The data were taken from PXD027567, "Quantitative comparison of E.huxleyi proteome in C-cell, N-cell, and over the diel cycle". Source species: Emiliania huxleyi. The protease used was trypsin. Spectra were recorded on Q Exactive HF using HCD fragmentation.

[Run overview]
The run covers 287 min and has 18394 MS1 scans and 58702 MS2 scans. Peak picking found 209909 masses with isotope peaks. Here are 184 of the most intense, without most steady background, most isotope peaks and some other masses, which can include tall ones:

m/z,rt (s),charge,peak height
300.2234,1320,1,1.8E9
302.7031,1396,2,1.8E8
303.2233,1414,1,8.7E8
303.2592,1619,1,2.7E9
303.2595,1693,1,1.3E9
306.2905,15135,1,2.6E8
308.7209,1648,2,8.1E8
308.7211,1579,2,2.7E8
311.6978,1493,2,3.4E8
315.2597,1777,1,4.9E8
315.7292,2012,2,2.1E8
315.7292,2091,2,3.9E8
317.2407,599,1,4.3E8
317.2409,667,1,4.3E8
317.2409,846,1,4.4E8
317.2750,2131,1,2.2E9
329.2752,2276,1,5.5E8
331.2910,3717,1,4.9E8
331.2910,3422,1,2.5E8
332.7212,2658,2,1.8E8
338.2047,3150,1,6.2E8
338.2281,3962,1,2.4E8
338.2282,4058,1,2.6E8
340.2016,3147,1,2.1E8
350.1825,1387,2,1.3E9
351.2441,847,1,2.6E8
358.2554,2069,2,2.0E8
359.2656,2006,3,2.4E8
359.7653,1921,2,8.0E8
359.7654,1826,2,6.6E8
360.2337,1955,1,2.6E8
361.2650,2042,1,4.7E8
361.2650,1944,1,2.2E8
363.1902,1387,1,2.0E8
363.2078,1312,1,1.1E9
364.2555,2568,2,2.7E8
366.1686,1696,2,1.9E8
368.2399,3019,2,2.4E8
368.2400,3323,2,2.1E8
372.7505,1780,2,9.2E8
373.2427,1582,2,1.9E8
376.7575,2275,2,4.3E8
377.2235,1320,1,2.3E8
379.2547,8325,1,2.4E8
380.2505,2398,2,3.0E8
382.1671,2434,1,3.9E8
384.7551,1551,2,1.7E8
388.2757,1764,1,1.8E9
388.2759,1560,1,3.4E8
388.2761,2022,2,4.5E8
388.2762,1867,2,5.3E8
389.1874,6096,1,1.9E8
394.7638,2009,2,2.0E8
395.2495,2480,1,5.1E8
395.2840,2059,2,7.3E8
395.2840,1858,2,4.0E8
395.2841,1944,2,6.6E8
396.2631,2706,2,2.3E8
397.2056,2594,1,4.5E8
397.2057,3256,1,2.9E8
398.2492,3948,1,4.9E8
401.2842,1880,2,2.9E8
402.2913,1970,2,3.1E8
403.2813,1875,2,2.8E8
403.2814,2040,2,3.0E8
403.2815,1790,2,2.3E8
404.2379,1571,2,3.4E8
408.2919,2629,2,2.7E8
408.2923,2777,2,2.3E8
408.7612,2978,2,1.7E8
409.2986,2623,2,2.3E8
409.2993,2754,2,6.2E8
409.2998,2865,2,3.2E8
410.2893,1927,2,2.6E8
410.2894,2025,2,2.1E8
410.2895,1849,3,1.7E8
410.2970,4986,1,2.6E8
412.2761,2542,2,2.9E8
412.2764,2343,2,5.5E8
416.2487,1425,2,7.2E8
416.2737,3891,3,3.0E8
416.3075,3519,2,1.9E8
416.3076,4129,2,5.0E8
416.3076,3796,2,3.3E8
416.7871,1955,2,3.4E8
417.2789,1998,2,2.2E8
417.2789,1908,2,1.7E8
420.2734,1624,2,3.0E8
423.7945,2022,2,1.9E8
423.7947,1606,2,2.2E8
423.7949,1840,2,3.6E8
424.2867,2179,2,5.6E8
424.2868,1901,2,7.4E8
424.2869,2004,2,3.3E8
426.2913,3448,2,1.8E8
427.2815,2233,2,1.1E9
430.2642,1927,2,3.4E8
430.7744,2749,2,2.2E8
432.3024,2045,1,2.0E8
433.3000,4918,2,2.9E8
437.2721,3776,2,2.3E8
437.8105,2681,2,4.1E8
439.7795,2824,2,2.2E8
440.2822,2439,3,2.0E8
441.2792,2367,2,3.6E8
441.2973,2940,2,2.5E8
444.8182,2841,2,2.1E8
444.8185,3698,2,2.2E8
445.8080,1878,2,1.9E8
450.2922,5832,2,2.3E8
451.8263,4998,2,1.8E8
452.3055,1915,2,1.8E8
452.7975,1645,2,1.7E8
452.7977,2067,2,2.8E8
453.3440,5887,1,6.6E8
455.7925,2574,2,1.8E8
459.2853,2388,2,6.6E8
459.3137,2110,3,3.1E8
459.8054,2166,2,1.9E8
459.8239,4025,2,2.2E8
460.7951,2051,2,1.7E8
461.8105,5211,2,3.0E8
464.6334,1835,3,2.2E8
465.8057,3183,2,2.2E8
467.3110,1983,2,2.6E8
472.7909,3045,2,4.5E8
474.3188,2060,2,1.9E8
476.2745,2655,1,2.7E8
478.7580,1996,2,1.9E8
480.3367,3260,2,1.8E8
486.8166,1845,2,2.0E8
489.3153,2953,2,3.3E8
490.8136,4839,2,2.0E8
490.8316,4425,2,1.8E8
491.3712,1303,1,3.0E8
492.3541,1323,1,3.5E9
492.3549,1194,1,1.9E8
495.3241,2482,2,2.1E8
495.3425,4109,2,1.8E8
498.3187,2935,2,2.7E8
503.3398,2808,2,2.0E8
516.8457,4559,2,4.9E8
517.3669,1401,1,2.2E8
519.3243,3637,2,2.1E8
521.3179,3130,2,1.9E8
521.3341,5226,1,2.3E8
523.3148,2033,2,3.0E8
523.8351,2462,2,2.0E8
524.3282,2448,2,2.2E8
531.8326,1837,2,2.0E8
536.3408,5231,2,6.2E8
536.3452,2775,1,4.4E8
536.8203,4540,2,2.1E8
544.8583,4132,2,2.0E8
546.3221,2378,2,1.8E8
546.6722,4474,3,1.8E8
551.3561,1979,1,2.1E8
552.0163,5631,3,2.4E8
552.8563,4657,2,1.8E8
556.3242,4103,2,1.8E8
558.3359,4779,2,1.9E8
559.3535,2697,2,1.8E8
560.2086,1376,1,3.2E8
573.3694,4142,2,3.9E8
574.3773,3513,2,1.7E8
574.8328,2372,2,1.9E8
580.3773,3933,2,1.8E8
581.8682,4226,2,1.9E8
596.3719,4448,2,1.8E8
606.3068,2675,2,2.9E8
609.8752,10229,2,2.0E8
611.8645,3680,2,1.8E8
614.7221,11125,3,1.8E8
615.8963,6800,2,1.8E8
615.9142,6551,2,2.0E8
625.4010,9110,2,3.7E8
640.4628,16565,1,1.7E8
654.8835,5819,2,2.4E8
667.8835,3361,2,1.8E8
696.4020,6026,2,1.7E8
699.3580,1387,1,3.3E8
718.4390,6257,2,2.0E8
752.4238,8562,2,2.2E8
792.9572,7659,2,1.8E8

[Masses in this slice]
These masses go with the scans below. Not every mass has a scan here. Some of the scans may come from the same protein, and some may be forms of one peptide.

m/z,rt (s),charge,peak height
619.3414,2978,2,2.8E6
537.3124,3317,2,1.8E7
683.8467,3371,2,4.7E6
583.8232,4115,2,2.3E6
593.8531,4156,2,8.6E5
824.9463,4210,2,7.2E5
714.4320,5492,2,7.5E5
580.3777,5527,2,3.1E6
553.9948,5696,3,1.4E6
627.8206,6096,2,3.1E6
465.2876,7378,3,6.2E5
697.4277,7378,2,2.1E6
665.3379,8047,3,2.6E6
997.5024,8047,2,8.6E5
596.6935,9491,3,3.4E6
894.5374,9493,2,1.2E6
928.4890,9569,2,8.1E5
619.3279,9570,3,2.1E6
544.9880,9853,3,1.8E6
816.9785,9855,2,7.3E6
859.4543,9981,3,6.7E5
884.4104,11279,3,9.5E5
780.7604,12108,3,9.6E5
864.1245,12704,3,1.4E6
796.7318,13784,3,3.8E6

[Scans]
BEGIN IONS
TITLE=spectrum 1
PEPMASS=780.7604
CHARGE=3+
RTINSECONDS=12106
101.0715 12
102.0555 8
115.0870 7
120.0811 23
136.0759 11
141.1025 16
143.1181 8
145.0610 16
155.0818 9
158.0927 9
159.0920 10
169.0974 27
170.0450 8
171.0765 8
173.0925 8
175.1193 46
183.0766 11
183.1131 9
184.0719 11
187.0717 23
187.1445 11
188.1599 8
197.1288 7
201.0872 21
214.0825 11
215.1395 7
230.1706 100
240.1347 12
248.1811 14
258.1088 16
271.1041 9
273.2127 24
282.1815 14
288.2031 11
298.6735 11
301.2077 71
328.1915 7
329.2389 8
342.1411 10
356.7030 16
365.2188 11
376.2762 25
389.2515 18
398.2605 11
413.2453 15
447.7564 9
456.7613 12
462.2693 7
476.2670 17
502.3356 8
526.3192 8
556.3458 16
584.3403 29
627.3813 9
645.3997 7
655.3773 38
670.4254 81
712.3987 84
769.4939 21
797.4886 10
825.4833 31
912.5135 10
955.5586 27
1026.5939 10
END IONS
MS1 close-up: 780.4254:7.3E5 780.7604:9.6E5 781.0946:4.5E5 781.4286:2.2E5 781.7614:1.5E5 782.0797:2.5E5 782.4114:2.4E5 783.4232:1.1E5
Sequence: (+229.16)-APWAGLSGSGAEAGEVPALTLR isolated at M+1
Conf.: almost certain, 99%
Source protein: Uncharacterized protein (EHUX00137_LOCUS48342, A0A7S3U326)
Peak assignments:
175.1193	y1
288.2031	y2
389.2515	y3
502.3356	y4
670.4254	y6
769.4939	y7
955.5586	y9
1026.5939	y10
301.2077	b1
398.2605	b2
584.3403	b3
655.3773	b4
712.3987	b5
825.4833	b6
912.5135	b7
158.0927	y1-NH3
273.2127	a1
556.3458	a3
627.3813	a4
797.4886	a6
141.1025	internal PA-CO
145.0610	internal SG
169.0974	internal PA
173.0925	internal AE-CO
183.0766	internal AE-H2O
187.0717	internal GE
187.1445	internal LT-CO
197.1288	internal VP
201.0872	internal AE
215.1395	internal LT
258.1088	internal GAE
282.1815	internal PAL
102.0555	imm E
159.0920	imm W
230.1706	tag ion

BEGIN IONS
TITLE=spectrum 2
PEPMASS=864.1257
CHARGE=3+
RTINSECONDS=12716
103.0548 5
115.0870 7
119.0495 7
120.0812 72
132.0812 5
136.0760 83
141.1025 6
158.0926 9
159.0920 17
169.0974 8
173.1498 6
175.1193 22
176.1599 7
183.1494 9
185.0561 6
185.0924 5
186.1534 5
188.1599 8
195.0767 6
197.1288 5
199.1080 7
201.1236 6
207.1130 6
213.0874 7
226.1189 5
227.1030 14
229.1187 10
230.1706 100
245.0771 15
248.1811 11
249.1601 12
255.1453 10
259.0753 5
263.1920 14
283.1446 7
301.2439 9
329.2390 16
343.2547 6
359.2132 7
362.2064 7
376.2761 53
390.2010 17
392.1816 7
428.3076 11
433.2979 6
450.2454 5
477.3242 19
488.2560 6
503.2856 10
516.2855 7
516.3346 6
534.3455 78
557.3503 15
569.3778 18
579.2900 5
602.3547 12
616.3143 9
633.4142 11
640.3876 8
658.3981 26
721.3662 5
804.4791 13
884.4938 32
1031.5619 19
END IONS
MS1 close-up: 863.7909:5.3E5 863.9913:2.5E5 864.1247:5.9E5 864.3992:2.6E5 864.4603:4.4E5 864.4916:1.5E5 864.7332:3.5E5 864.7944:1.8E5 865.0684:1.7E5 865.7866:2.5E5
Sequence: (+229.16)-VVETPEFYIDEYAGNVGTK(+229.16) isolated at M+1
Conf.: almost certain, 99%
Source protein: Uncharacterized protein (EHUX00137_LOCUS1385, A0A7S3VXS5)
Peak assignments:
376.2761	y1
477.3242	y2
534.3455	y3
633.4142	y4
804.4791	y6
329.2390	b1
428.3076	b2
557.3503	b3
658.3981	b4
884.4938	b6
1031.5619	b7
516.3346	y3-H2O
640.3876	b4-H2O
301.2439	a1
199.1080	internal TP
201.1236	internal VE-CO
227.1030	internal PE
229.1187	internal VE
245.0771	internal DE
392.1816	internal YID
120.0812	imm F
136.0760	imm Y
230.1706	tag ion

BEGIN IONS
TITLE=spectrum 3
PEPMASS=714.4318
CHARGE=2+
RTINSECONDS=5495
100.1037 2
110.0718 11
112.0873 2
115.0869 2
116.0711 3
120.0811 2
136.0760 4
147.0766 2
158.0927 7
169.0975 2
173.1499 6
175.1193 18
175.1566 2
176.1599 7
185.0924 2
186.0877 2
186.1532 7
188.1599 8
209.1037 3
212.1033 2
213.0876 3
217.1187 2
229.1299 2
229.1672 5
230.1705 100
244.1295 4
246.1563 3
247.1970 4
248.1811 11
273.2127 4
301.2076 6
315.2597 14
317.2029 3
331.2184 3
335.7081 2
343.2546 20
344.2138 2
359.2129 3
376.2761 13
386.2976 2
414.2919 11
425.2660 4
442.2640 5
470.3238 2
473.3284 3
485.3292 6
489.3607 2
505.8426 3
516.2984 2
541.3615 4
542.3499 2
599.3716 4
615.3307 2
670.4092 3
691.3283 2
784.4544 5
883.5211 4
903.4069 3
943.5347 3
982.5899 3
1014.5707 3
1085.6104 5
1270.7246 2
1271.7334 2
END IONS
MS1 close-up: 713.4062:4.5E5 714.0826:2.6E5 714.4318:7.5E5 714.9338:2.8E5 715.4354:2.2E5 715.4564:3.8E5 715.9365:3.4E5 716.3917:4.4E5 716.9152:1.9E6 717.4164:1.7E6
Sequence: (+229.16)-LAAGGANVVVTAR
Conf.: almost certain, 99%
Source protein: Uncharacterized protein (EHUX00137_LOCUS34548, A0A7S3WUF3)
Peak assignments:
175.1193	y1
246.1563	y2
943.5347	y10
1014.5707	y11
1085.6104	y12
343.2546	b1
414.2919	b2
485.3292	b3
542.3499	b4
599.3716	b5
670.4092	b6
784.4544	b7
883.5211	b8
982.5899	b9
158.0927	y1-NH3
229.1299	y2-NH3
315.2597	a1
386.2976	a2
186.0877	internal AGG
112.0873	imm R-NH3
230.1705	tag ion

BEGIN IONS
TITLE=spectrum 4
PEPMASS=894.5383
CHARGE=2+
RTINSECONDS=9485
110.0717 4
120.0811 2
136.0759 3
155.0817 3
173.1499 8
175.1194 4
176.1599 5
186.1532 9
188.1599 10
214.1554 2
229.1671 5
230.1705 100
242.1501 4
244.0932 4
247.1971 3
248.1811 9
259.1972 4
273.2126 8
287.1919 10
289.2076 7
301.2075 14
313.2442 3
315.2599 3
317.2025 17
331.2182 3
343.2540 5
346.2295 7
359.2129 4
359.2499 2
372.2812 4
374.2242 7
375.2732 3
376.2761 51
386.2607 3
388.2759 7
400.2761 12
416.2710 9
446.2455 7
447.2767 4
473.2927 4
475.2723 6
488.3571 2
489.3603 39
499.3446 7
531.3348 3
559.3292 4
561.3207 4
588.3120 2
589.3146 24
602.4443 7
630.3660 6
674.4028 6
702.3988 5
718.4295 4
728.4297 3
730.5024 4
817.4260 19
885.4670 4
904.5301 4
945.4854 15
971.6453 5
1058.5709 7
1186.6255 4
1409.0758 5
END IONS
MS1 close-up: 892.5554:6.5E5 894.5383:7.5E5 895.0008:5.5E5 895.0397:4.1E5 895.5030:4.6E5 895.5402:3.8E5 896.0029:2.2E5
Sequence: (+229.16)-GSTNLDQIQIIK(+229.16)
Conf.: almost certain, 99%
Source protein: CCT-beta (EMIHUDRAFT_425512, R1D5P1)
Peak assignments:
376.2761	y1
489.3603	y2
602.4443	y3
730.5024	y4
971.6453	y6
287.1919	b1
374.2242	b2
475.2723	b3
589.3146	b4
702.3988	b5
817.4260	b6
945.4854	b7
1058.5709	b8
1186.6255	b9
359.2499	y1-NH3
259.1972	a1
346.2295	a2
447.2767	a3
561.3207	a4
674.4028	a5
230.1705	tag ion

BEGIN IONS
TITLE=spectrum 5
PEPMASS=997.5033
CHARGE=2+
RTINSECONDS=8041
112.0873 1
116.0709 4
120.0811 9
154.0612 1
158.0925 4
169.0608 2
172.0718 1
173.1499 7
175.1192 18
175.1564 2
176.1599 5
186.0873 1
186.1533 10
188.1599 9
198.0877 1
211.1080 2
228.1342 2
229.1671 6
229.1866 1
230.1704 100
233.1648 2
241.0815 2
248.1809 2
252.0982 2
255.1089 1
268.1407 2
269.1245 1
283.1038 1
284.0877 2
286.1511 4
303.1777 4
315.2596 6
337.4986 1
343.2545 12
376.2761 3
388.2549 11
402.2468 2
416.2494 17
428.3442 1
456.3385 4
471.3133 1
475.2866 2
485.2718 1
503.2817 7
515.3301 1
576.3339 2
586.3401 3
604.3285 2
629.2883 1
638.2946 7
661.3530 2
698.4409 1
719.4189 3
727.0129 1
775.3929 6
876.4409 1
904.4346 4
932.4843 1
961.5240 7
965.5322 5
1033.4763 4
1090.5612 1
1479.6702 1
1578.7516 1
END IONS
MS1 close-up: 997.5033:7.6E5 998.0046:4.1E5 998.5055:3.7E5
Sequence: (+229.16)-WSTGNEEGNAGFIVQR
Conf.: almost certain, 99%
Source protein: Uncharacterized protein (EHUX00137_LOCUS22772, A0A7S3WHE7)
Peak assignments:
175.1192	y1
303.1777	y2
402.2468	y3
515.3301	y4
719.4189	y6
961.5240	y9
1090.5612	y10
1578.7516	y15
416.2494	b1
503.2817	b2
604.3285	b3
661.3530	b4
775.3929	b5
904.4346	b6
1033.4763	b7
1479.6702	b12
158.0925	y1-NH3
286.1511	y2-NH3
485.2718	b2-H2O
388.2549	a1
475.2866	a2
576.3339	a3
876.4409	a6
112.0873	imm R-NH3
120.0811	imm F
230.1704	tag ion

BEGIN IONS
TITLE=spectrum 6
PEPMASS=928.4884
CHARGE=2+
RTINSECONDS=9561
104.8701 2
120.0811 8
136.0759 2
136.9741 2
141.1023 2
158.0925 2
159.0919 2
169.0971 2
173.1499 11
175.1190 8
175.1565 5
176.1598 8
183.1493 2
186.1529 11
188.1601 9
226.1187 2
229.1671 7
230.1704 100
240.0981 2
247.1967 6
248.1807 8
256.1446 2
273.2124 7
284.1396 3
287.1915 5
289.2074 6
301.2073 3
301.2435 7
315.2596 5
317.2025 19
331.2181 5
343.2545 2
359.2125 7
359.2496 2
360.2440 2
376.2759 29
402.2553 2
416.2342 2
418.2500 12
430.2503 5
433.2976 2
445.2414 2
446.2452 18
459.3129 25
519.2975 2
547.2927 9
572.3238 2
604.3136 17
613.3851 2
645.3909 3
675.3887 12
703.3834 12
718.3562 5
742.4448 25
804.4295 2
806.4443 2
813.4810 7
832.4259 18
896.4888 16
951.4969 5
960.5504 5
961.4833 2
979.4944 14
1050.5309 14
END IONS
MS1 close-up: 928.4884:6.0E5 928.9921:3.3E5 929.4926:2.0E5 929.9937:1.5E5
Sequence: (+229.16)-SETGVEFAPWM(+15.99)K(+229.16)
Conf.: almost certain, 99%
Source protein: Uncharacterized protein (EHUX00137_LOCUS22772, A0A7S3WHE7)
Peak assignments:
376.2759	y1
806.4443	y4
317.2025	b1
446.2452	b2
547.2927	b3
604.3136	b4
703.3834	b5
832.4259	b6
979.4944	b7
1050.5309	b8
359.2496	y1-NH3
459.3129	y2-CH4SO
645.3909	y3-CH4SO
742.4448	y4-CH4SO
813.4810	y5-CH4SO
960.5504	y6-CH4SO
961.4833	b7-H2O
289.2074	a1
418.2500	a2
519.2975	a3
675.3887	a5
804.4295	a6
951.4969	a7
896.4888	p-CH4SO++
120.0811	imm F
159.0919	imm W
230.1704	tag ion

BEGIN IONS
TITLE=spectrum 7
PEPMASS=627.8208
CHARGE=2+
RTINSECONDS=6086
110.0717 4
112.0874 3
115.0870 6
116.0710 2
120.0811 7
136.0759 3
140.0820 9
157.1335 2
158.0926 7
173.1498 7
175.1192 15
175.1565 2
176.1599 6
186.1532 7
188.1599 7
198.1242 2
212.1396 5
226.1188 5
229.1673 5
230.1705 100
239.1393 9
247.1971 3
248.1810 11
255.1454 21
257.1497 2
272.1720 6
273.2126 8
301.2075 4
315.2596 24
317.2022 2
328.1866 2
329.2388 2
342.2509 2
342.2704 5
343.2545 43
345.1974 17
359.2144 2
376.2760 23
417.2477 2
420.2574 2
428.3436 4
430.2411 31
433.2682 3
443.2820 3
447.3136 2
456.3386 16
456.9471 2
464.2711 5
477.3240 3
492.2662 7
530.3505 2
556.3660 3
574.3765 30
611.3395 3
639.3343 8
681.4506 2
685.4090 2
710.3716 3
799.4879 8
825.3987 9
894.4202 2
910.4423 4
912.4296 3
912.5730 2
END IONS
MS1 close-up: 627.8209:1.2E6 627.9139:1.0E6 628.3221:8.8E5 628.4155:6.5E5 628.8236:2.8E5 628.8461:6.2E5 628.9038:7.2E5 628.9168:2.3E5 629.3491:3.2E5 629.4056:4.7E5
Sequence: (+229.16)-DFFADSAPR
Conf.: almost certain, 99%
Source protein: EF-hand domain-containing protein (EHUX00137_LOCUS16198, A0A6V2QKL7)
Peak assignments:
175.1192	y1
272.1720	y2
430.2411	y4
910.4423	y8
345.1974	b1
492.2662	b2
639.3343	b3
710.3716	b4
825.3987	b5
912.4296	b6
158.0926	y1-NH3
255.1454	y2-NH3
894.4202	b6-H2O
317.2022	a1
464.2711	a2
611.3395	a3
112.0874	imm R-NH3
120.0811	imm F
230.1705	tag ion
Likely co-fragmented peptide: (+229.16)-ILPQPTK(+229.16), 2+, precursor 627.91. Ions: y1 376.2760, b2 456.3386, y2 477.3240, y3 574.3765, b4 681.4506, y5 799.4879, y6 912.5730

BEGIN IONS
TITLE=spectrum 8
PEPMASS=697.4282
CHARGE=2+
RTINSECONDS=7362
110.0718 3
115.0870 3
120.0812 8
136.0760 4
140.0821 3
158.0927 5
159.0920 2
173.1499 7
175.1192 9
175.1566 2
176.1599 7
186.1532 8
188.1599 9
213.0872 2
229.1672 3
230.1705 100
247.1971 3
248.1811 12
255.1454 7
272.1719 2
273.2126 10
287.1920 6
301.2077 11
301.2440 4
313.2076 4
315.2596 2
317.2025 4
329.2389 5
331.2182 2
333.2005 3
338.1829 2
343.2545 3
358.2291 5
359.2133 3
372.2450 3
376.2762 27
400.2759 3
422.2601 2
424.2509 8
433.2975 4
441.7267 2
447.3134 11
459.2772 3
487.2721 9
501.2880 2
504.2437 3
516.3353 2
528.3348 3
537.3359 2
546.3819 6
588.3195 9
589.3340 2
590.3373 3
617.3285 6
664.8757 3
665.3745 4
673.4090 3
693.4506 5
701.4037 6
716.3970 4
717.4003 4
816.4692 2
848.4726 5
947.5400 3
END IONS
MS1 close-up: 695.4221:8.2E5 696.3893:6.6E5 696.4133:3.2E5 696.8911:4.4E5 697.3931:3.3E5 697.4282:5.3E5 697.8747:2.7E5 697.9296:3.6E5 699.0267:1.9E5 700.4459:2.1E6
Sequence: (+229.16)-AGETIFVAK(+229.16)
Conf.: almost certain, 99%
Source protein: Uncharacterized protein (EHUX00137_LOCUS1385, A0A7S3VXS5)
Peak assignments:
376.2762	y1
447.3134	y2
546.3819	y3
693.4506	y4
301.2077	b1
358.2291	b2
487.2721	b3
588.3195	b4
701.4037	b5
848.4726	b6
947.5400	b7
273.2126	a1
459.2772	a3
673.4090	a5
120.0812	imm F
230.1705	tag ion

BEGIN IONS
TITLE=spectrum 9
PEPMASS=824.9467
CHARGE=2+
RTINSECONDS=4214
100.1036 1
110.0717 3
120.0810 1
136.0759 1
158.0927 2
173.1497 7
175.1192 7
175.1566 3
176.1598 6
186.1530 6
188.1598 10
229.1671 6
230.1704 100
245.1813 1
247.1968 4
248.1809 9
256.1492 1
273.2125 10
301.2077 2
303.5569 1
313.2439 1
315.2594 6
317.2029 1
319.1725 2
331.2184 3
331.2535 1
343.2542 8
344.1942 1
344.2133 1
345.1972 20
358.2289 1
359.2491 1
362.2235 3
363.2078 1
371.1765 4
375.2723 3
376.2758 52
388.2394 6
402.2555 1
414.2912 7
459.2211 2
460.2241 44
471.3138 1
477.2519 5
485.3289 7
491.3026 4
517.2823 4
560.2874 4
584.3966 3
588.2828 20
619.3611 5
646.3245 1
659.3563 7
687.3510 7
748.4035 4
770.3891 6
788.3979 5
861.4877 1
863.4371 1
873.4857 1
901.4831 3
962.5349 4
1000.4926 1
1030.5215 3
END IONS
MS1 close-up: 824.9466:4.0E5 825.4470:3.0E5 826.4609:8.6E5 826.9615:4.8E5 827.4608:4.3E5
Sequence: (+229.16)-DDQVTIEQDK(+229.16)
Conf.: almost certain, 99%
Source protein: EF-hand domain-containing protein (EHUX00137_LOCUS16198, A0A6V2QKL7)
Peak assignments:
376.2758	y1
491.3026	y2
619.3611	y3
748.4035	y4
861.4877	y5
962.5349	y6
345.1972	b1
460.2241	b2
588.2828	b3
687.3510	b4
788.3979	b5
901.4831	b6
1030.5215	b7
359.2491	y1-NH3
770.3891	b5-H2O
317.2029	a1
560.2874	a3
659.3563	a4
873.4857	a6
230.1704	tag ion

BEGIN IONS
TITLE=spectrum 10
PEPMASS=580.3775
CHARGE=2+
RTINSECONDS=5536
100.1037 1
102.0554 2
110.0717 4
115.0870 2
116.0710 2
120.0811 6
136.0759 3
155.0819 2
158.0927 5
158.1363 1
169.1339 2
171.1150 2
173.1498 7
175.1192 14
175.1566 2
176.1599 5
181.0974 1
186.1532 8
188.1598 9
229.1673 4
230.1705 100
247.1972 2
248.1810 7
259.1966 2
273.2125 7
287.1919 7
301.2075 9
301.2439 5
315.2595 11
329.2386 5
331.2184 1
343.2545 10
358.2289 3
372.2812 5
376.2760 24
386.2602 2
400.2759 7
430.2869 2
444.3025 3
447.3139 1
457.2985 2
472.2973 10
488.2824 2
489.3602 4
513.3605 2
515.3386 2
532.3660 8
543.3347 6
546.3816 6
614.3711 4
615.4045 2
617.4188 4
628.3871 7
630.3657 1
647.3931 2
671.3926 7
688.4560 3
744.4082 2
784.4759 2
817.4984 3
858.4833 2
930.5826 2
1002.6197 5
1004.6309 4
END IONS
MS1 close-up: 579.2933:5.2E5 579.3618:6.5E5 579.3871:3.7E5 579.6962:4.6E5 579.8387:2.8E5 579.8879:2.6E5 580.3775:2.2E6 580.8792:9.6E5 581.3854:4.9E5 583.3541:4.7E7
Sequence: (+229.16)-IEAAGLK(+229.16)
Conf.: highly likely, 85%
Source protein: Uncharacterized protein (EHUX00137_LOCUS34548, A0A7S3WUF3)
Peak assignments:
376.2760	y1
489.3602	y2
546.3816	y3
617.4188	y4
688.4560	y5
817.4984	y6
343.2545	b1
472.2973	b2
543.3347	b3
614.3711	b4
671.3926	b5
784.4759	b6
315.2595	a1
444.3025	a2
515.3386	a3
102.0554	imm E
230.1705	tag ion

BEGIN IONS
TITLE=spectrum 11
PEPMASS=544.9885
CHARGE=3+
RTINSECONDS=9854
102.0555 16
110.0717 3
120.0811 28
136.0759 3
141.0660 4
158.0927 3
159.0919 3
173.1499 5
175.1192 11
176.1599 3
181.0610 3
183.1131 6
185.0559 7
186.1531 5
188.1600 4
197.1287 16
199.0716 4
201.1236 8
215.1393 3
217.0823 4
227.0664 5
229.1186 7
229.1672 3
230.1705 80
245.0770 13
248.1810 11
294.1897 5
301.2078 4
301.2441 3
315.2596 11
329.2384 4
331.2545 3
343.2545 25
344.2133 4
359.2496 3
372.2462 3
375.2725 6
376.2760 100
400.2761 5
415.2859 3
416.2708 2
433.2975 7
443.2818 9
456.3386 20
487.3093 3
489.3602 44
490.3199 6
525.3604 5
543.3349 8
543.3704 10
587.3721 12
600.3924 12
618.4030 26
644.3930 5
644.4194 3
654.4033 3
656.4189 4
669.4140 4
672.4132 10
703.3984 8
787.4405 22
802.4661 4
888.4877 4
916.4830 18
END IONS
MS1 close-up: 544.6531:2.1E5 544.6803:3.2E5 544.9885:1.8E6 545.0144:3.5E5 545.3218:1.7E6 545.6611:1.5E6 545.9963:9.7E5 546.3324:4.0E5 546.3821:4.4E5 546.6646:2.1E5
Sequence: (+229.16)-ILSEDEVELK(+229.16)
Conf.: almost certain, 99%
Source protein: Uncharacterized protein (EHUX00137_LOCUS22772, A0A7S3WHE7)
Peak assignments:
376.2760	y1
489.3602	y2
618.4030	y3
343.2545	b1
456.3386	b2
543.3704	b3
672.4132	b4
787.4405	b5
916.4830	b6
359.2496	y1-NH3
600.3924	y3-H2O
525.3604	b3-H2O
654.4033	b4-H2O
315.2596	a1
644.4194	a4
888.4877	a6
183.1131	internal LS-H2O
199.0716	internal SE-H2O
201.1236	internal LS
217.0823	internal SE
227.0664	internal ED-H2O
229.1186	internal EV
245.0770	internal ED
102.0555	imm E
230.1705	tag ion

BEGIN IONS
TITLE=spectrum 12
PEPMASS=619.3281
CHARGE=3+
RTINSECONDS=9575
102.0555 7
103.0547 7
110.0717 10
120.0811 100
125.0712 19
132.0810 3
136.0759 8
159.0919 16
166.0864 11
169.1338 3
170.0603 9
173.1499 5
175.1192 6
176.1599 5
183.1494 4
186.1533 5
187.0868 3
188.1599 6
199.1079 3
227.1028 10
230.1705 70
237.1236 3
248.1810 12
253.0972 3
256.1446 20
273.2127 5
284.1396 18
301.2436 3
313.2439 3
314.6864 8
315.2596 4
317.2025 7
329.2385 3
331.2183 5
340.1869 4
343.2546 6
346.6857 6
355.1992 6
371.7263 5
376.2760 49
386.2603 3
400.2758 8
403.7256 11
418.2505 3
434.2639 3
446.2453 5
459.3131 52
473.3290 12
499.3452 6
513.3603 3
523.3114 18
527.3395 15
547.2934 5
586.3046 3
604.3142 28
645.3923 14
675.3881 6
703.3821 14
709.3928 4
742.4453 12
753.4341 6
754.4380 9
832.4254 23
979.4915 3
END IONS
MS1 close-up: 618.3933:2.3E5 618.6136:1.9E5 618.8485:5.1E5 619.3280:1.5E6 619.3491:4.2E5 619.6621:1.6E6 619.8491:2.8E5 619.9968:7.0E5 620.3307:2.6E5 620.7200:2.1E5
The same neutral mass as scan 6, in a different charge state and at about the same time. Recurring here: scan 6's b1, b2, b3, b4, b5, b6, b7 and y1.
Sequence: (+229.16)-SETGVEFAPWM(+15.99)K(+229.16)
Conf.: almost certain, 99%
Source protein: Uncharacterized protein (EHUX00137_LOCUS22772, A0A7S3WHE7)
Peak assignments:
376.2760	y1
523.3114	y2
709.3928	y3
355.1992	y3++
403.7256	y4++
317.2025	b1
446.2453	b2
547.2934	b3
604.3142	b4
703.3821	b5
832.4254	b6
979.4915	b7
459.3131	y2-CH4SO
645.3923	y3-CH4SO
346.6857	y3-NH3++
742.4453	y4-CH4SO
371.7263	y4-CH4SO++
586.3046	b4-H2O
418.2505	a2
675.3881	a5
256.1446	internal PW-CO
284.1396	internal PW
102.0555	imm E
120.0811	imm F
159.0919	imm W
230.1705	tag ion

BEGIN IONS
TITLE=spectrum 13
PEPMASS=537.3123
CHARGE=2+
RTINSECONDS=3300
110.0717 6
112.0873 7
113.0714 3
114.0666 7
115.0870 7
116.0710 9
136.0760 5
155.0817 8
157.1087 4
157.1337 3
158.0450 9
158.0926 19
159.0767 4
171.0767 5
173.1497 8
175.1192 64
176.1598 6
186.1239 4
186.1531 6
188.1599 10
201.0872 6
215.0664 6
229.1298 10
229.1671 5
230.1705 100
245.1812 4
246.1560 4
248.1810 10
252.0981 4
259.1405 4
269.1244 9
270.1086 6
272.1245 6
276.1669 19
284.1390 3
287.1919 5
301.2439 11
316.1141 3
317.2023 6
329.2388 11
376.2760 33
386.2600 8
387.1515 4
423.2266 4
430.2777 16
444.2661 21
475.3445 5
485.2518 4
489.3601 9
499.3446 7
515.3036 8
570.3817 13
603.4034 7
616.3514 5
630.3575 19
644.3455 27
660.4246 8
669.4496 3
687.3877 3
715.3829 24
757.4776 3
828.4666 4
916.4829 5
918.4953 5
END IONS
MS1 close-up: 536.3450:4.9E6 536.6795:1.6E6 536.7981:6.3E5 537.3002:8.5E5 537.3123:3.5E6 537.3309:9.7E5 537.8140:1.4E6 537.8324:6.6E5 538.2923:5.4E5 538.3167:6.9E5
Sequence: (+229.16)-VDAEAIAR
Conf.: highly likely, 95%
Source protein: Uncharacterized protein (EHUX00137_LOCUS22772, A0A7S3WHE7)
Peak assignments:
175.1192	y1
246.1560	y2
430.2777	y4
630.3575	y6
329.2388	b1
444.2661	b2
515.3036	b3
644.3455	b4
715.3829	b5
828.4666	b6
157.1087	y1-H2O
158.0926	y1-NH3
229.1298	y2-NH3
301.2439	a1
616.3514	a4
687.3877	a5
272.1245	internal AEA
316.1141	internal DAE
387.1515	internal DAEA
112.0873	imm R-NH3
230.1705	tag ion

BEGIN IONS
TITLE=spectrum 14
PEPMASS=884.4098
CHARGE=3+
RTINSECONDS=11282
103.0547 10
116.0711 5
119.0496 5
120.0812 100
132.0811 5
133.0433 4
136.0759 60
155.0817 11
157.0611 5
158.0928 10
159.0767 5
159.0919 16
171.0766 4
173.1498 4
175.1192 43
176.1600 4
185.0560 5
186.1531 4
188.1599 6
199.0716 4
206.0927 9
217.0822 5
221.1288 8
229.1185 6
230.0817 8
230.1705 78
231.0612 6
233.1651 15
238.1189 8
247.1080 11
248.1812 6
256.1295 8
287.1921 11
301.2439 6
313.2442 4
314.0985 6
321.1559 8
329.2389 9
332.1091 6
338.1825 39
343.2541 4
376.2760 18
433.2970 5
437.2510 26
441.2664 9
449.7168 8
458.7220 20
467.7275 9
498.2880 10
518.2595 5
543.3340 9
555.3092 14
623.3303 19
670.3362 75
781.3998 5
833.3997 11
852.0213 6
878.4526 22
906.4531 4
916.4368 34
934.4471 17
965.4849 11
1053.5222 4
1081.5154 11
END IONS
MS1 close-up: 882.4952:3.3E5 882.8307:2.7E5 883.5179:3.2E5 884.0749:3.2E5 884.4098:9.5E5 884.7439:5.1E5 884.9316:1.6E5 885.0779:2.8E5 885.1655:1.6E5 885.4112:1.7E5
Sequence: (+229.16)-GPGGGDYTFIDDTC(+57.02)SPGTWVYR isolated at M+1
Conf.: almost certain, 99%
Source protein: Uncharacterized protein (EHUX00137_LOCUS22772, A0A7S3WHE7)
Peak assignments:
175.1192	y1
338.1825	y2
437.2510	y3
623.3303	y4
781.3998	y6
878.4526	y7
965.4849	y8
287.1921	b1
441.2664	b3
498.2880	b4
555.3092	b5
670.3362	b6
833.3997	b7
934.4471	b8
1081.5154	b9
158.0928	y1-NH3
321.1559	y2-NH3
916.4368	b8-H2O
906.4531	a8
1053.5222	a9
155.0817	internal PG
159.0767	internal GT
199.0716	internal DT-H2O
217.0822	internal DT
229.1185	internal ID
231.0612	internal DD
238.1189	internal PGT-H2O
256.1295	internal PGT
314.0985	internal DDT-H2O
332.1091	internal DDT
120.0812	imm F
133.0433	imm C(cam)
136.0759	imm Y
159.0919	imm W
230.1705	tag ion

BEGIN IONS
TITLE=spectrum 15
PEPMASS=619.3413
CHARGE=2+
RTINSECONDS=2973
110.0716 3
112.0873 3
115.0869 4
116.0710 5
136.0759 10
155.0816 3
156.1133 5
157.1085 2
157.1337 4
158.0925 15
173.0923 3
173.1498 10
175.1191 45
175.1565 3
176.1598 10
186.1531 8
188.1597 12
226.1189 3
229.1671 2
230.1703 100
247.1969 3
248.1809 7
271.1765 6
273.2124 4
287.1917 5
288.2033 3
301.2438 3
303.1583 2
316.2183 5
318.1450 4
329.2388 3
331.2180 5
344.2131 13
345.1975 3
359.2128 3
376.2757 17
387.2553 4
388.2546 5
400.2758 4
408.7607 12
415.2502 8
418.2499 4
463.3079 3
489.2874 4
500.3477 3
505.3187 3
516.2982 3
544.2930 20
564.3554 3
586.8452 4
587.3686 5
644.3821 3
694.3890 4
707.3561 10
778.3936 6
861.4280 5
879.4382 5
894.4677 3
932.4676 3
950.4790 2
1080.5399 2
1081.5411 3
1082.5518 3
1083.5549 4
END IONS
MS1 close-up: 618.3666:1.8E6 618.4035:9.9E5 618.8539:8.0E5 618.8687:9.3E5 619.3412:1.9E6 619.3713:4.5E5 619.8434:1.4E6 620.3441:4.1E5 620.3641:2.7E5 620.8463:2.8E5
Sequence: (+229.16)-NAEYATALR
Conf.: almost certain, 99%
Source protein: EF-hand domain-containing protein (EHUX00137_LOCUS16198, A0A6V2QKL7)
Peak assignments:
175.1191	y1
288.2033	y2
694.3890	y6
894.4677	y8
344.2131	b1
415.2502	b2
544.2930	b3
707.3561	b4
778.3936	b5
879.4382	b6
950.4790	b7
157.1085	y1-H2O
158.0925	y1-NH3
271.1765	y2-NH3
861.4280	b6-H2O
932.4676	b7-H2O
316.2183	a1
387.2553	a2
516.2982	a3
112.0873	imm R-NH3
136.0759	imm Y
230.1703	tag ion

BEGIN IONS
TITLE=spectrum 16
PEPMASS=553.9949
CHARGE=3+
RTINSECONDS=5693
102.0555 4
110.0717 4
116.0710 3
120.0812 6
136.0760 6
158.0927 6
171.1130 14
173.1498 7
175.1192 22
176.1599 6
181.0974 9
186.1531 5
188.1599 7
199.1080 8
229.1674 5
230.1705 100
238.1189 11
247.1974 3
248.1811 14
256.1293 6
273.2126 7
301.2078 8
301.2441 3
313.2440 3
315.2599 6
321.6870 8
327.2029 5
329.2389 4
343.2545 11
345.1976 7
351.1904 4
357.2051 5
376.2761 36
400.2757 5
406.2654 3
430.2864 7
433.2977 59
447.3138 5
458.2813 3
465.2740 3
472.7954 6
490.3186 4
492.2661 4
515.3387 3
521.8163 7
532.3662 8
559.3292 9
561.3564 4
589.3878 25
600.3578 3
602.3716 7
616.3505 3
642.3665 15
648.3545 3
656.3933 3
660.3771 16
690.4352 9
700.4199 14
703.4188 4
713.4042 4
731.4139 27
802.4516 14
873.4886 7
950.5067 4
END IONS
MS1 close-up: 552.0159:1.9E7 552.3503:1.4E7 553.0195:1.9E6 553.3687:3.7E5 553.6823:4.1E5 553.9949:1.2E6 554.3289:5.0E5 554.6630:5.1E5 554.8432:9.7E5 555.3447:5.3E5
Sequence: (+229.16)-LSETAAAPTGVGK(+229.16)
Conf.: almost certain, 99%
Source protein: Uncharacterized protein (EHUX00137_LOCUS34548, A0A7S3WUF3)
Peak assignments:
376.2761	y1
433.2977	y2
532.3662	y3
589.3878	y4
690.4352	y5
343.2545	b1
430.2864	b2
559.3292	b3
660.3771	b4
731.4139	b5
802.4516	b6
873.4886	b7
515.3387	y3-NH3
642.3665	b4-H2O
713.4042	b5-H2O
315.2599	a1
703.4188	a5
238.1189	internal PTG-H2O
256.1293	internal PTG
102.0555	imm E
230.1705	tag ion

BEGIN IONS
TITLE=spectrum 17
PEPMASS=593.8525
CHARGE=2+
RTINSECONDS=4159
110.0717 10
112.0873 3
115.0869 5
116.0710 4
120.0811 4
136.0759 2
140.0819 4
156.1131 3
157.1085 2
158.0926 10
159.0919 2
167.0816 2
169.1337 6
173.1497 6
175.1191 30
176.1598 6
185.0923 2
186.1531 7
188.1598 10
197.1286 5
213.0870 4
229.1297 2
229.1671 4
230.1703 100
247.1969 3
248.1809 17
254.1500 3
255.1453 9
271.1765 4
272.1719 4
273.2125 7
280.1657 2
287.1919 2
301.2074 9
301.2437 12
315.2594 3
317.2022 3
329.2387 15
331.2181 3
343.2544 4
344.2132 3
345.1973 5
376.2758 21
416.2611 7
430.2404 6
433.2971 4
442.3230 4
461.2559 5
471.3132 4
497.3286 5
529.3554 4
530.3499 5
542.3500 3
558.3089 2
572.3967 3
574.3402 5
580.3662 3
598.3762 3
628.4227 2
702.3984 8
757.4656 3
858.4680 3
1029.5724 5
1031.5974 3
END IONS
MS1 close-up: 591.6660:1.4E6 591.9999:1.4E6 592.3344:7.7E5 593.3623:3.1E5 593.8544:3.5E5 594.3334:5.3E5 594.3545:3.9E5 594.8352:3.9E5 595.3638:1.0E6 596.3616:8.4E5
Sequence: (+229.16)-VISVEASPR
Conf.: highly likely, 85%
Source protein: Methyltransferase FkbM domain-containing protein (EMIHUDRAFT_443624, R1ER60)
Peak assignments:
175.1191	y1
272.1719	y2
430.2404	y4
858.4680	y8
329.2387	b1
442.3230	b2
529.3554	b3
628.4227	b4
757.4656	b5
157.1085	y1-H2O
158.0926	y1-NH3
255.1453	y2-NH3
301.2437	a1
112.0873	imm R-NH3
230.1703	tag ion

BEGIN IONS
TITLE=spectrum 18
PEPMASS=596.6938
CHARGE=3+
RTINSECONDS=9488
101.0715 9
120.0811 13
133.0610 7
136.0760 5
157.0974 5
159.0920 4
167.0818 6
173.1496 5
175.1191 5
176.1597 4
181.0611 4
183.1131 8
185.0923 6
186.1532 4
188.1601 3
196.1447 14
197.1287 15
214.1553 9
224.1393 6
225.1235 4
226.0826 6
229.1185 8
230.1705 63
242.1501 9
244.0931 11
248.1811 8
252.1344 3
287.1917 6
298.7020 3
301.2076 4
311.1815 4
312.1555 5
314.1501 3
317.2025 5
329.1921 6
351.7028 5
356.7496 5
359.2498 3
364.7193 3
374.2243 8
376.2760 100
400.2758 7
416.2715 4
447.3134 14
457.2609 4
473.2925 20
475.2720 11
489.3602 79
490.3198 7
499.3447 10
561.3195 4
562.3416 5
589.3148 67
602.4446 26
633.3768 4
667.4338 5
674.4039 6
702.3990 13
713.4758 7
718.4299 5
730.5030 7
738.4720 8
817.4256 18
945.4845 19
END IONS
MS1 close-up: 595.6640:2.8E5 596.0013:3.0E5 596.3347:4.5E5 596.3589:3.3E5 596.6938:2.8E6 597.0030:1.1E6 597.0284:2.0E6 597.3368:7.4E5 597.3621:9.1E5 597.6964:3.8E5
Same neutral mass as scan 4, in a different charge state and at about the same time. Shared peaks include scan 4's b4, b5, b6, b7, y1, y2, y3 and y4.
Sequence: (+229.16)-GSTNLDQIQIIK(+229.16)
Conf.: almost certain, 99%
Source protein: CCT-beta (EMIHUDRAFT_425512, R1D5P1)
Peak assignments:
376.2760	y1
489.3602	y2
602.4446	y3
730.5030	y4
287.1917	b1
374.2243	b2
475.2720	b3
589.3148	b4
702.3990	b5
817.4256	b6
945.4845	b7
359.2498	y1-NH3
713.4758	y4-NH3
457.2609	b3-H2O
561.3195	a4
674.4039	a5
214.1553	internal QI-CO
229.1185	internal LD
242.1501	internal QI
244.0931	internal DQ
101.0715	imm Q
230.1705	tag ion

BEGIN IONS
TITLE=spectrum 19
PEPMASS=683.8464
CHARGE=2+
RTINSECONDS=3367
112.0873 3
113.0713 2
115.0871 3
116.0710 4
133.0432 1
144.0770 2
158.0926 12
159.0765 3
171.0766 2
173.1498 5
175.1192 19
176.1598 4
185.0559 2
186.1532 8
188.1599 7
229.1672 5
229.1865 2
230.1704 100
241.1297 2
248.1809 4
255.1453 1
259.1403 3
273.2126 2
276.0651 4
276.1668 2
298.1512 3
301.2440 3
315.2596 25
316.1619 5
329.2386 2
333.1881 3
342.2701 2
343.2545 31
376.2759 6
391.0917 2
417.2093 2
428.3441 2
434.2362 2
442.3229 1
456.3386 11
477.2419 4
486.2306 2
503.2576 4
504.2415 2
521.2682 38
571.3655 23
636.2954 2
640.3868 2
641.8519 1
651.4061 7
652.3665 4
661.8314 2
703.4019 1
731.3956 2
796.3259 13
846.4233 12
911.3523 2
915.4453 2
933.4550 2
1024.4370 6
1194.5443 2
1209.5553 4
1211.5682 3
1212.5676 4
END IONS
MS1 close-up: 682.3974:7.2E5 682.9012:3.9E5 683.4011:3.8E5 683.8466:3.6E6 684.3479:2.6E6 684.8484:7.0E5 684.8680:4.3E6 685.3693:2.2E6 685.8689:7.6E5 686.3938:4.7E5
Sequence: (+229.16)-ILDC(+57.02)DSTGTR
Conf.: almost certain, 99%
Source protein: Uncharacterized protein (EHUX00137_LOCUS22772, A0A7S3WHE7)
Peak assignments:
175.1192	y1
276.1668	y2
333.1881	y3
434.2362	y4
521.2682	y5
636.2954	y6
796.3259	y7
911.3523	y8
1024.4370	y9
343.2545	b1
456.3386	b2
571.3655	b3
731.3956	b4
846.4233	b5
933.4550	b6
158.0926	y1-NH3
259.1403	y2-NH3
316.1619	y3-NH3
417.2093	y4-NH3
503.2576	y5-H2O
504.2415	y5-NH3
915.4453	b6-H2O
315.2596	a1
428.3441	a2
703.4019	a4
159.0765	internal TG
276.0651	internal DC(+57.02)
391.0917	internal DC(+57.02)D
112.0873	imm R-NH3
133.0432	imm C(cam)
230.1704	tag ion

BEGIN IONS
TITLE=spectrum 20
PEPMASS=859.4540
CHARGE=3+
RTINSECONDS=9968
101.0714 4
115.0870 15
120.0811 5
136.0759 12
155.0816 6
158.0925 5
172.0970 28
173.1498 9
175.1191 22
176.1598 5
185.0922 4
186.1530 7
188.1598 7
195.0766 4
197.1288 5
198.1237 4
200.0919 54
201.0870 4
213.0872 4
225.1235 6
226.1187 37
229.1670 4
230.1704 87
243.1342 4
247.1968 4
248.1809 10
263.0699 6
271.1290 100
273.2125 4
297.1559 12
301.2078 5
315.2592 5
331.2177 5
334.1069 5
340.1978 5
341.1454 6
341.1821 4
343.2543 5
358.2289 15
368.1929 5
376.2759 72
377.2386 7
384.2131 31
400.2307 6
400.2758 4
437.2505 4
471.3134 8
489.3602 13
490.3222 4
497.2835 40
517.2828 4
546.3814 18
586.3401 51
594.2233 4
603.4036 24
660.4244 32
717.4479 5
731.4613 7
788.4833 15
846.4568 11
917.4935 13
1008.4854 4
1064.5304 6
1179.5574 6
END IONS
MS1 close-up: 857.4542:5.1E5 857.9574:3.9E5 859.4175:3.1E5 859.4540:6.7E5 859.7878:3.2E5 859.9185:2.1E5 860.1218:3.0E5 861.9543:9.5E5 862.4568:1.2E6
Sequence: (+229.16)-QLDPYAM(+15.99)DPQAAELGAGGGLK(+229.16)
Conf.: almost certain, 99%
Source protein: Uncharacterized protein (EHUX00137_LOCUS22772, A0A7S3WHE7)
Peak assignments:
376.2759	y1
489.3602	y2
546.3814	y3
603.4036	y4
660.4244	y5
731.4613	y6
788.4833	y7
358.2289	b1
471.3134	b2
586.3401	b3
846.4568	b5
917.4935	b6
1064.5304	b7
1179.5574	b8
297.1559	internal PQA
334.1069	internal AM(+15.99)D
341.1454	internal DPQ
368.1929	internal PQAA
594.2233	internal PYAM(+15.99)D
101.0714	imm Q
136.0759	imm Y
230.1704	tag ion

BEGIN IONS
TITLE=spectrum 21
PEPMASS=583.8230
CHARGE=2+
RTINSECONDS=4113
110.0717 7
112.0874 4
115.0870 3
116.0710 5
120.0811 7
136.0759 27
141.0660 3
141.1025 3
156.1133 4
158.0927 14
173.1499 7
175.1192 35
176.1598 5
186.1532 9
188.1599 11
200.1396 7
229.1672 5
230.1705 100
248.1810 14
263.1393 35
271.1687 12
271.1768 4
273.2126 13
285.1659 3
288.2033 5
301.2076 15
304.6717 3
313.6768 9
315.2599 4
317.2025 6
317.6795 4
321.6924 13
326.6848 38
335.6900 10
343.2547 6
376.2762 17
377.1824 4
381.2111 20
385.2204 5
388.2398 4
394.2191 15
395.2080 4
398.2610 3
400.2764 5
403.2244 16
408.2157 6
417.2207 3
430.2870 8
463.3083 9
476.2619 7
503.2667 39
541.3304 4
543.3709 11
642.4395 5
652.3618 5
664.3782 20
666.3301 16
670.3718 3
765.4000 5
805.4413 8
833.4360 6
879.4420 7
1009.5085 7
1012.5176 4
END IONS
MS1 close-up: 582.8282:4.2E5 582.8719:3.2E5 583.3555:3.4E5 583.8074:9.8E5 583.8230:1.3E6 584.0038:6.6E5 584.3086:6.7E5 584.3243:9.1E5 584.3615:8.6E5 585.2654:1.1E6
Sequence: (+229.16)-ASDYVNLR
Conf.: almost certain, 99%
Source protein: Uncharacterized protein (EHUX00137_LOCUS48342, A0A7S3U326)
Peak assignments:
175.1192	y1
288.2033	y2
664.3782	y5
301.2076	b1
388.2398	b2
503.2667	b3
666.3301	b4
765.4000	b5
879.4420	b6
158.0927	y1-NH3
271.1768	y2-NH3
385.2204	y3-NH3
273.2126	a1
377.1824	internal YVN
112.0874	imm R-NH3
136.0759	imm Y
230.1705	tag ion

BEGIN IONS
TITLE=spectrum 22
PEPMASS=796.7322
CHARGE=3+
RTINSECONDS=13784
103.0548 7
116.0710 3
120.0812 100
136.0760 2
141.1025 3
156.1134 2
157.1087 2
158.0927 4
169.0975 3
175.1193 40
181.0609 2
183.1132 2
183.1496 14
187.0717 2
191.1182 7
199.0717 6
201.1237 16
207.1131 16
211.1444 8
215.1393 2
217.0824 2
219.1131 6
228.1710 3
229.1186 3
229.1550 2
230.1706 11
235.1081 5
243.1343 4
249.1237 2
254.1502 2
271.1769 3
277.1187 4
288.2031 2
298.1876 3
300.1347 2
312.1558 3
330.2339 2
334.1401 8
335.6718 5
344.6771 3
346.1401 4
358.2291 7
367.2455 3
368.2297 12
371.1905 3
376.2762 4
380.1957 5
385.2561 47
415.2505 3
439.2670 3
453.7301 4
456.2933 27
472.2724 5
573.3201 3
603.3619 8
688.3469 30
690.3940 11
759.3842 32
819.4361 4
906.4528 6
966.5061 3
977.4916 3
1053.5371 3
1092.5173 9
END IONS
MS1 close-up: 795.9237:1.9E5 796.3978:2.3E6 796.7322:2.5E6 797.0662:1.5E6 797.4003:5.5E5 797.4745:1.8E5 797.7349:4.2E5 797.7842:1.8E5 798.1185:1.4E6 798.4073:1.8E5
Sequence: (+229.16)-QGGTDAFADLESFESFAPLR isolated at M+1
Conf.: almost certain, 99%
Source protein: Uncharacterized protein (EHUX00137_LOCUS22772, A0A7S3WHE7)
Peak assignments:
175.1193	y1
288.2031	y2
385.2561	y3
456.2933	y4
603.3619	y5
690.3940	y6
819.4361	y7
966.5061	y8
1053.5371	y9
358.2291	b1
415.2505	b2
472.2724	b3
573.3201	b4
688.3469	b5
759.3842	b6
906.4528	b7
977.4916	b8
1092.5173	b9
157.1087	y1-H2O
158.0927	y1-NH3
271.1769	y2-NH3
367.2455	y3-H2O
368.2297	y3-NH3
439.2670	y4-NH3
330.2339	a1
141.1025	internal AP-CO
169.0975	internal AP
183.1496	internal PL-CO
187.0717	internal DA
191.1182	internal AF-CO
199.0717	internal TD-H2O
201.1237	internal DL-CO
207.1131	internal SF-CO
211.1444	internal PL
215.1393	internal LE-CO
217.0824	internal TD
219.1131	internal AF
229.1186	internal DL
235.1081	internal SF
243.1343	internal LE
249.1237	internal FE-CO
277.1187	internal FE
334.1401	internal DAF
120.0812	imm F
230.1706	tag ion

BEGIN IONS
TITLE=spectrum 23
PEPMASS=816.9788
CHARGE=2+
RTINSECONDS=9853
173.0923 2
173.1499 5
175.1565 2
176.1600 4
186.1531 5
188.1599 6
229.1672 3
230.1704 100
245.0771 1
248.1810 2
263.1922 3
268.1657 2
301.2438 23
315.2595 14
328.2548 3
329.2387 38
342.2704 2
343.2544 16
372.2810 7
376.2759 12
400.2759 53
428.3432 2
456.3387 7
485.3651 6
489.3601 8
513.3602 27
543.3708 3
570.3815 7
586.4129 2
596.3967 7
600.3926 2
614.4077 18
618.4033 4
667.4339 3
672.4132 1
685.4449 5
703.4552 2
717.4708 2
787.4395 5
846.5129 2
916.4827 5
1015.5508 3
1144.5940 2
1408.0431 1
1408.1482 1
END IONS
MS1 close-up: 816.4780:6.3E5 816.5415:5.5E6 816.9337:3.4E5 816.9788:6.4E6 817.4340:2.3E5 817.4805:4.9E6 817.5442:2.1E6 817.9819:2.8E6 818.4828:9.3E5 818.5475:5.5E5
Same neutral mass as scan 11, at another charge and at about the same time. Recurring here: that scan's b2, b3, b4, b5, b6, y1, y2 and y3.
Sequence: (+229.16)-ILSEDEVELK(+229.16)
Conf.: almost certain, 99%
Source protein: Uncharacterized protein (EHUX00137_LOCUS22772, A0A7S3WHE7)
Peak assignments:
376.2759	y1
489.3601	y2
618.4033	y3
717.4708	y4
846.5129	y5
343.2544	b1
456.3387	b2
543.3708	b3
672.4132	b4
787.4395	b5
916.4827	b6
1015.5508	b7
1144.5940	b8
600.3926	y3-H2O
315.2595	a1
428.3432	a2
230.1704	tag ion

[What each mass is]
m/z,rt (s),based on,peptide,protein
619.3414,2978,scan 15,(+229.16)-NAEYATALR,EF-hand domain-containing protein (A0A6V2QKL7)
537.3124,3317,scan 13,(+229.16)-VDAEAIAR,Uncharacterized protein (A0A7S3WHE7)
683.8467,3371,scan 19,(+229.16)-ILDC(+57.02)DSTGTR,Uncharacterized protein (A0A7S3WHE7)
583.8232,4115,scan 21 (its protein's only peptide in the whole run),(+229.16)-ASDYVNLR,Uncharacterized protein (A0A7S3U326) (rests on one peptide)
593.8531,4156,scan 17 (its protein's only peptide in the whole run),(+229.16)-VISVEASPR,Methyltransferase FkbM domain-containing protein (R1ER60) (rests on one peptide)
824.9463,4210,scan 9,(+229.16)-DDQVTIEQDK(+229.16),EF-hand domain-containing protein (A0A6V2QKL7)
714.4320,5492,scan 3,(+229.16)-LAAGGANVVVTAR,Uncharacterized protein (A0A7S3WUF3)
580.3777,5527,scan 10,(+229.16)-IEAAGLK(+229.16),Uncharacterized protein (A0A7S3WUF3)
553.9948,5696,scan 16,(+229.16)-LSETAAAPTGVGK(+229.16),Uncharacterized protein (A0A7S3WUF3)
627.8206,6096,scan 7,(+229.16)-DFFADSAPR,EF-hand domain-containing protein (A0A6V2QKL7)
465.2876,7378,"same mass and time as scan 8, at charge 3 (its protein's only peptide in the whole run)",(+229.16)-AGETIFVAK(+229.16),Uncharacterized protein (A0A7S3VXS5) (rests on one peptide)
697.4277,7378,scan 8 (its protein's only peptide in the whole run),(+229.16)-AGETIFVAK(+229.16),Uncharacterized protein (A0A7S3VXS5) (rests on one peptide)
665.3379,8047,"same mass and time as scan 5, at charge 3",(+229.16)-WSTGNEEGNAGFIVQR,Uncharacterized protein (A0A7S3WHE7)
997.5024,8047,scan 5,(+229.16)-WSTGNEEGNAGFIVQR,Uncharacterized protein (A0A7S3WHE7)
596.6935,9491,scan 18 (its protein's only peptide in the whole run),(+229.16)-GSTNLDQIQIIK(+229.16),CCT-beta (R1D5P1) (rests on one peptide)
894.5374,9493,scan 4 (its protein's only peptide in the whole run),(+229.16)-GSTNLDQIQIIK(+229.16),CCT-beta (R1D5P1) (rests on one peptide)
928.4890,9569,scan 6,(+229.16)-SETGVEFAPWM(+15.99)K(+229.16),Uncharacterized protein (A0A7S3WHE7)
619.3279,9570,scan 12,(+229.16)-SETGVEFAPWM(+15.99)K(+229.16),Uncharacterized protein (A0A7S3WHE7)
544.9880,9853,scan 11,(+229.16)-ILSEDEVELK(+229.16),Uncharacterized protein (A0A7S3WHE7)
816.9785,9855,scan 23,(+229.16)-ILSEDEVELK(+229.16),Uncharacterized protein (A0A7S3WHE7)
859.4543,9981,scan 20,(+229.16)-QLDPYAM(+15.99)DPQAAELGAGGGLK(+229.16),Uncharacterized protein (A0A7S3WHE7)
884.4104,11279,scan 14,(+229.16)-GPGGGDYTFIDDTC(+57.02)SPGTWVYR isolated at M+1,Uncharacterized protein (A0A7S3WHE7)
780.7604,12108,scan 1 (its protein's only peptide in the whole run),(+229.16)-APWAGLSGSGAEAGEVPALTLR isolated at M+1,Uncharacterized protein (A0A7S3U326) (rests on one peptide)
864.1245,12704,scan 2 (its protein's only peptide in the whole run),(+229.16)-VVETPEFYIDEYAGNVGTK(+229.16) isolated at M+1,Uncharacterized protein (A0A7S3VXS5) (rests on one peptide)
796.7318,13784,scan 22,(+229.16)-QGGTDAFADLESFESFAPLR isolated at M+1,Uncharacterized protein (A0A7S3WHE7)

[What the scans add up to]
- Scans 1 and 21: 2 peptides of Uncharacterized protein (EHUX00137_LOCUS48342, A0A7S3U326). These scans cover residues 60-67 and 253-274 of its 279 residues.
- Scans 2 and 8: 2 peptides of Uncharacterized protein (EHUX00137_LOCUS1385, A0A7S3VXS5). These scans cover residues 19-37 and 85-93 of its 283 residues.
- Scans 3, 10 and 16: 3 peptides of Uncharacterized protein (EHUX00137_LOCUS34548, A0A7S3WUF3). These scans cover residues 87-99, 259-265 and 295-307 of its 385 residues.
- Scans 5, 6, 11, 12, 13, 14, 19, 20, 22 and 23: 8 peptides of Uncharacterized protein (EHUX00137_LOCUS22772, A0A7S3WHE7). These scans cover residues 96-115, 133-153, 156-181, 183-202 and 205-236 of its 289 residues.
- Scans 7, 9 and 15: 3 peptides of EF-hand domain-containing protein (EHUX00137_LOCUS16198, A0A6V2QKL7). These scans cover residues 104-112, 160-168 and 377-386 of its 416 residues.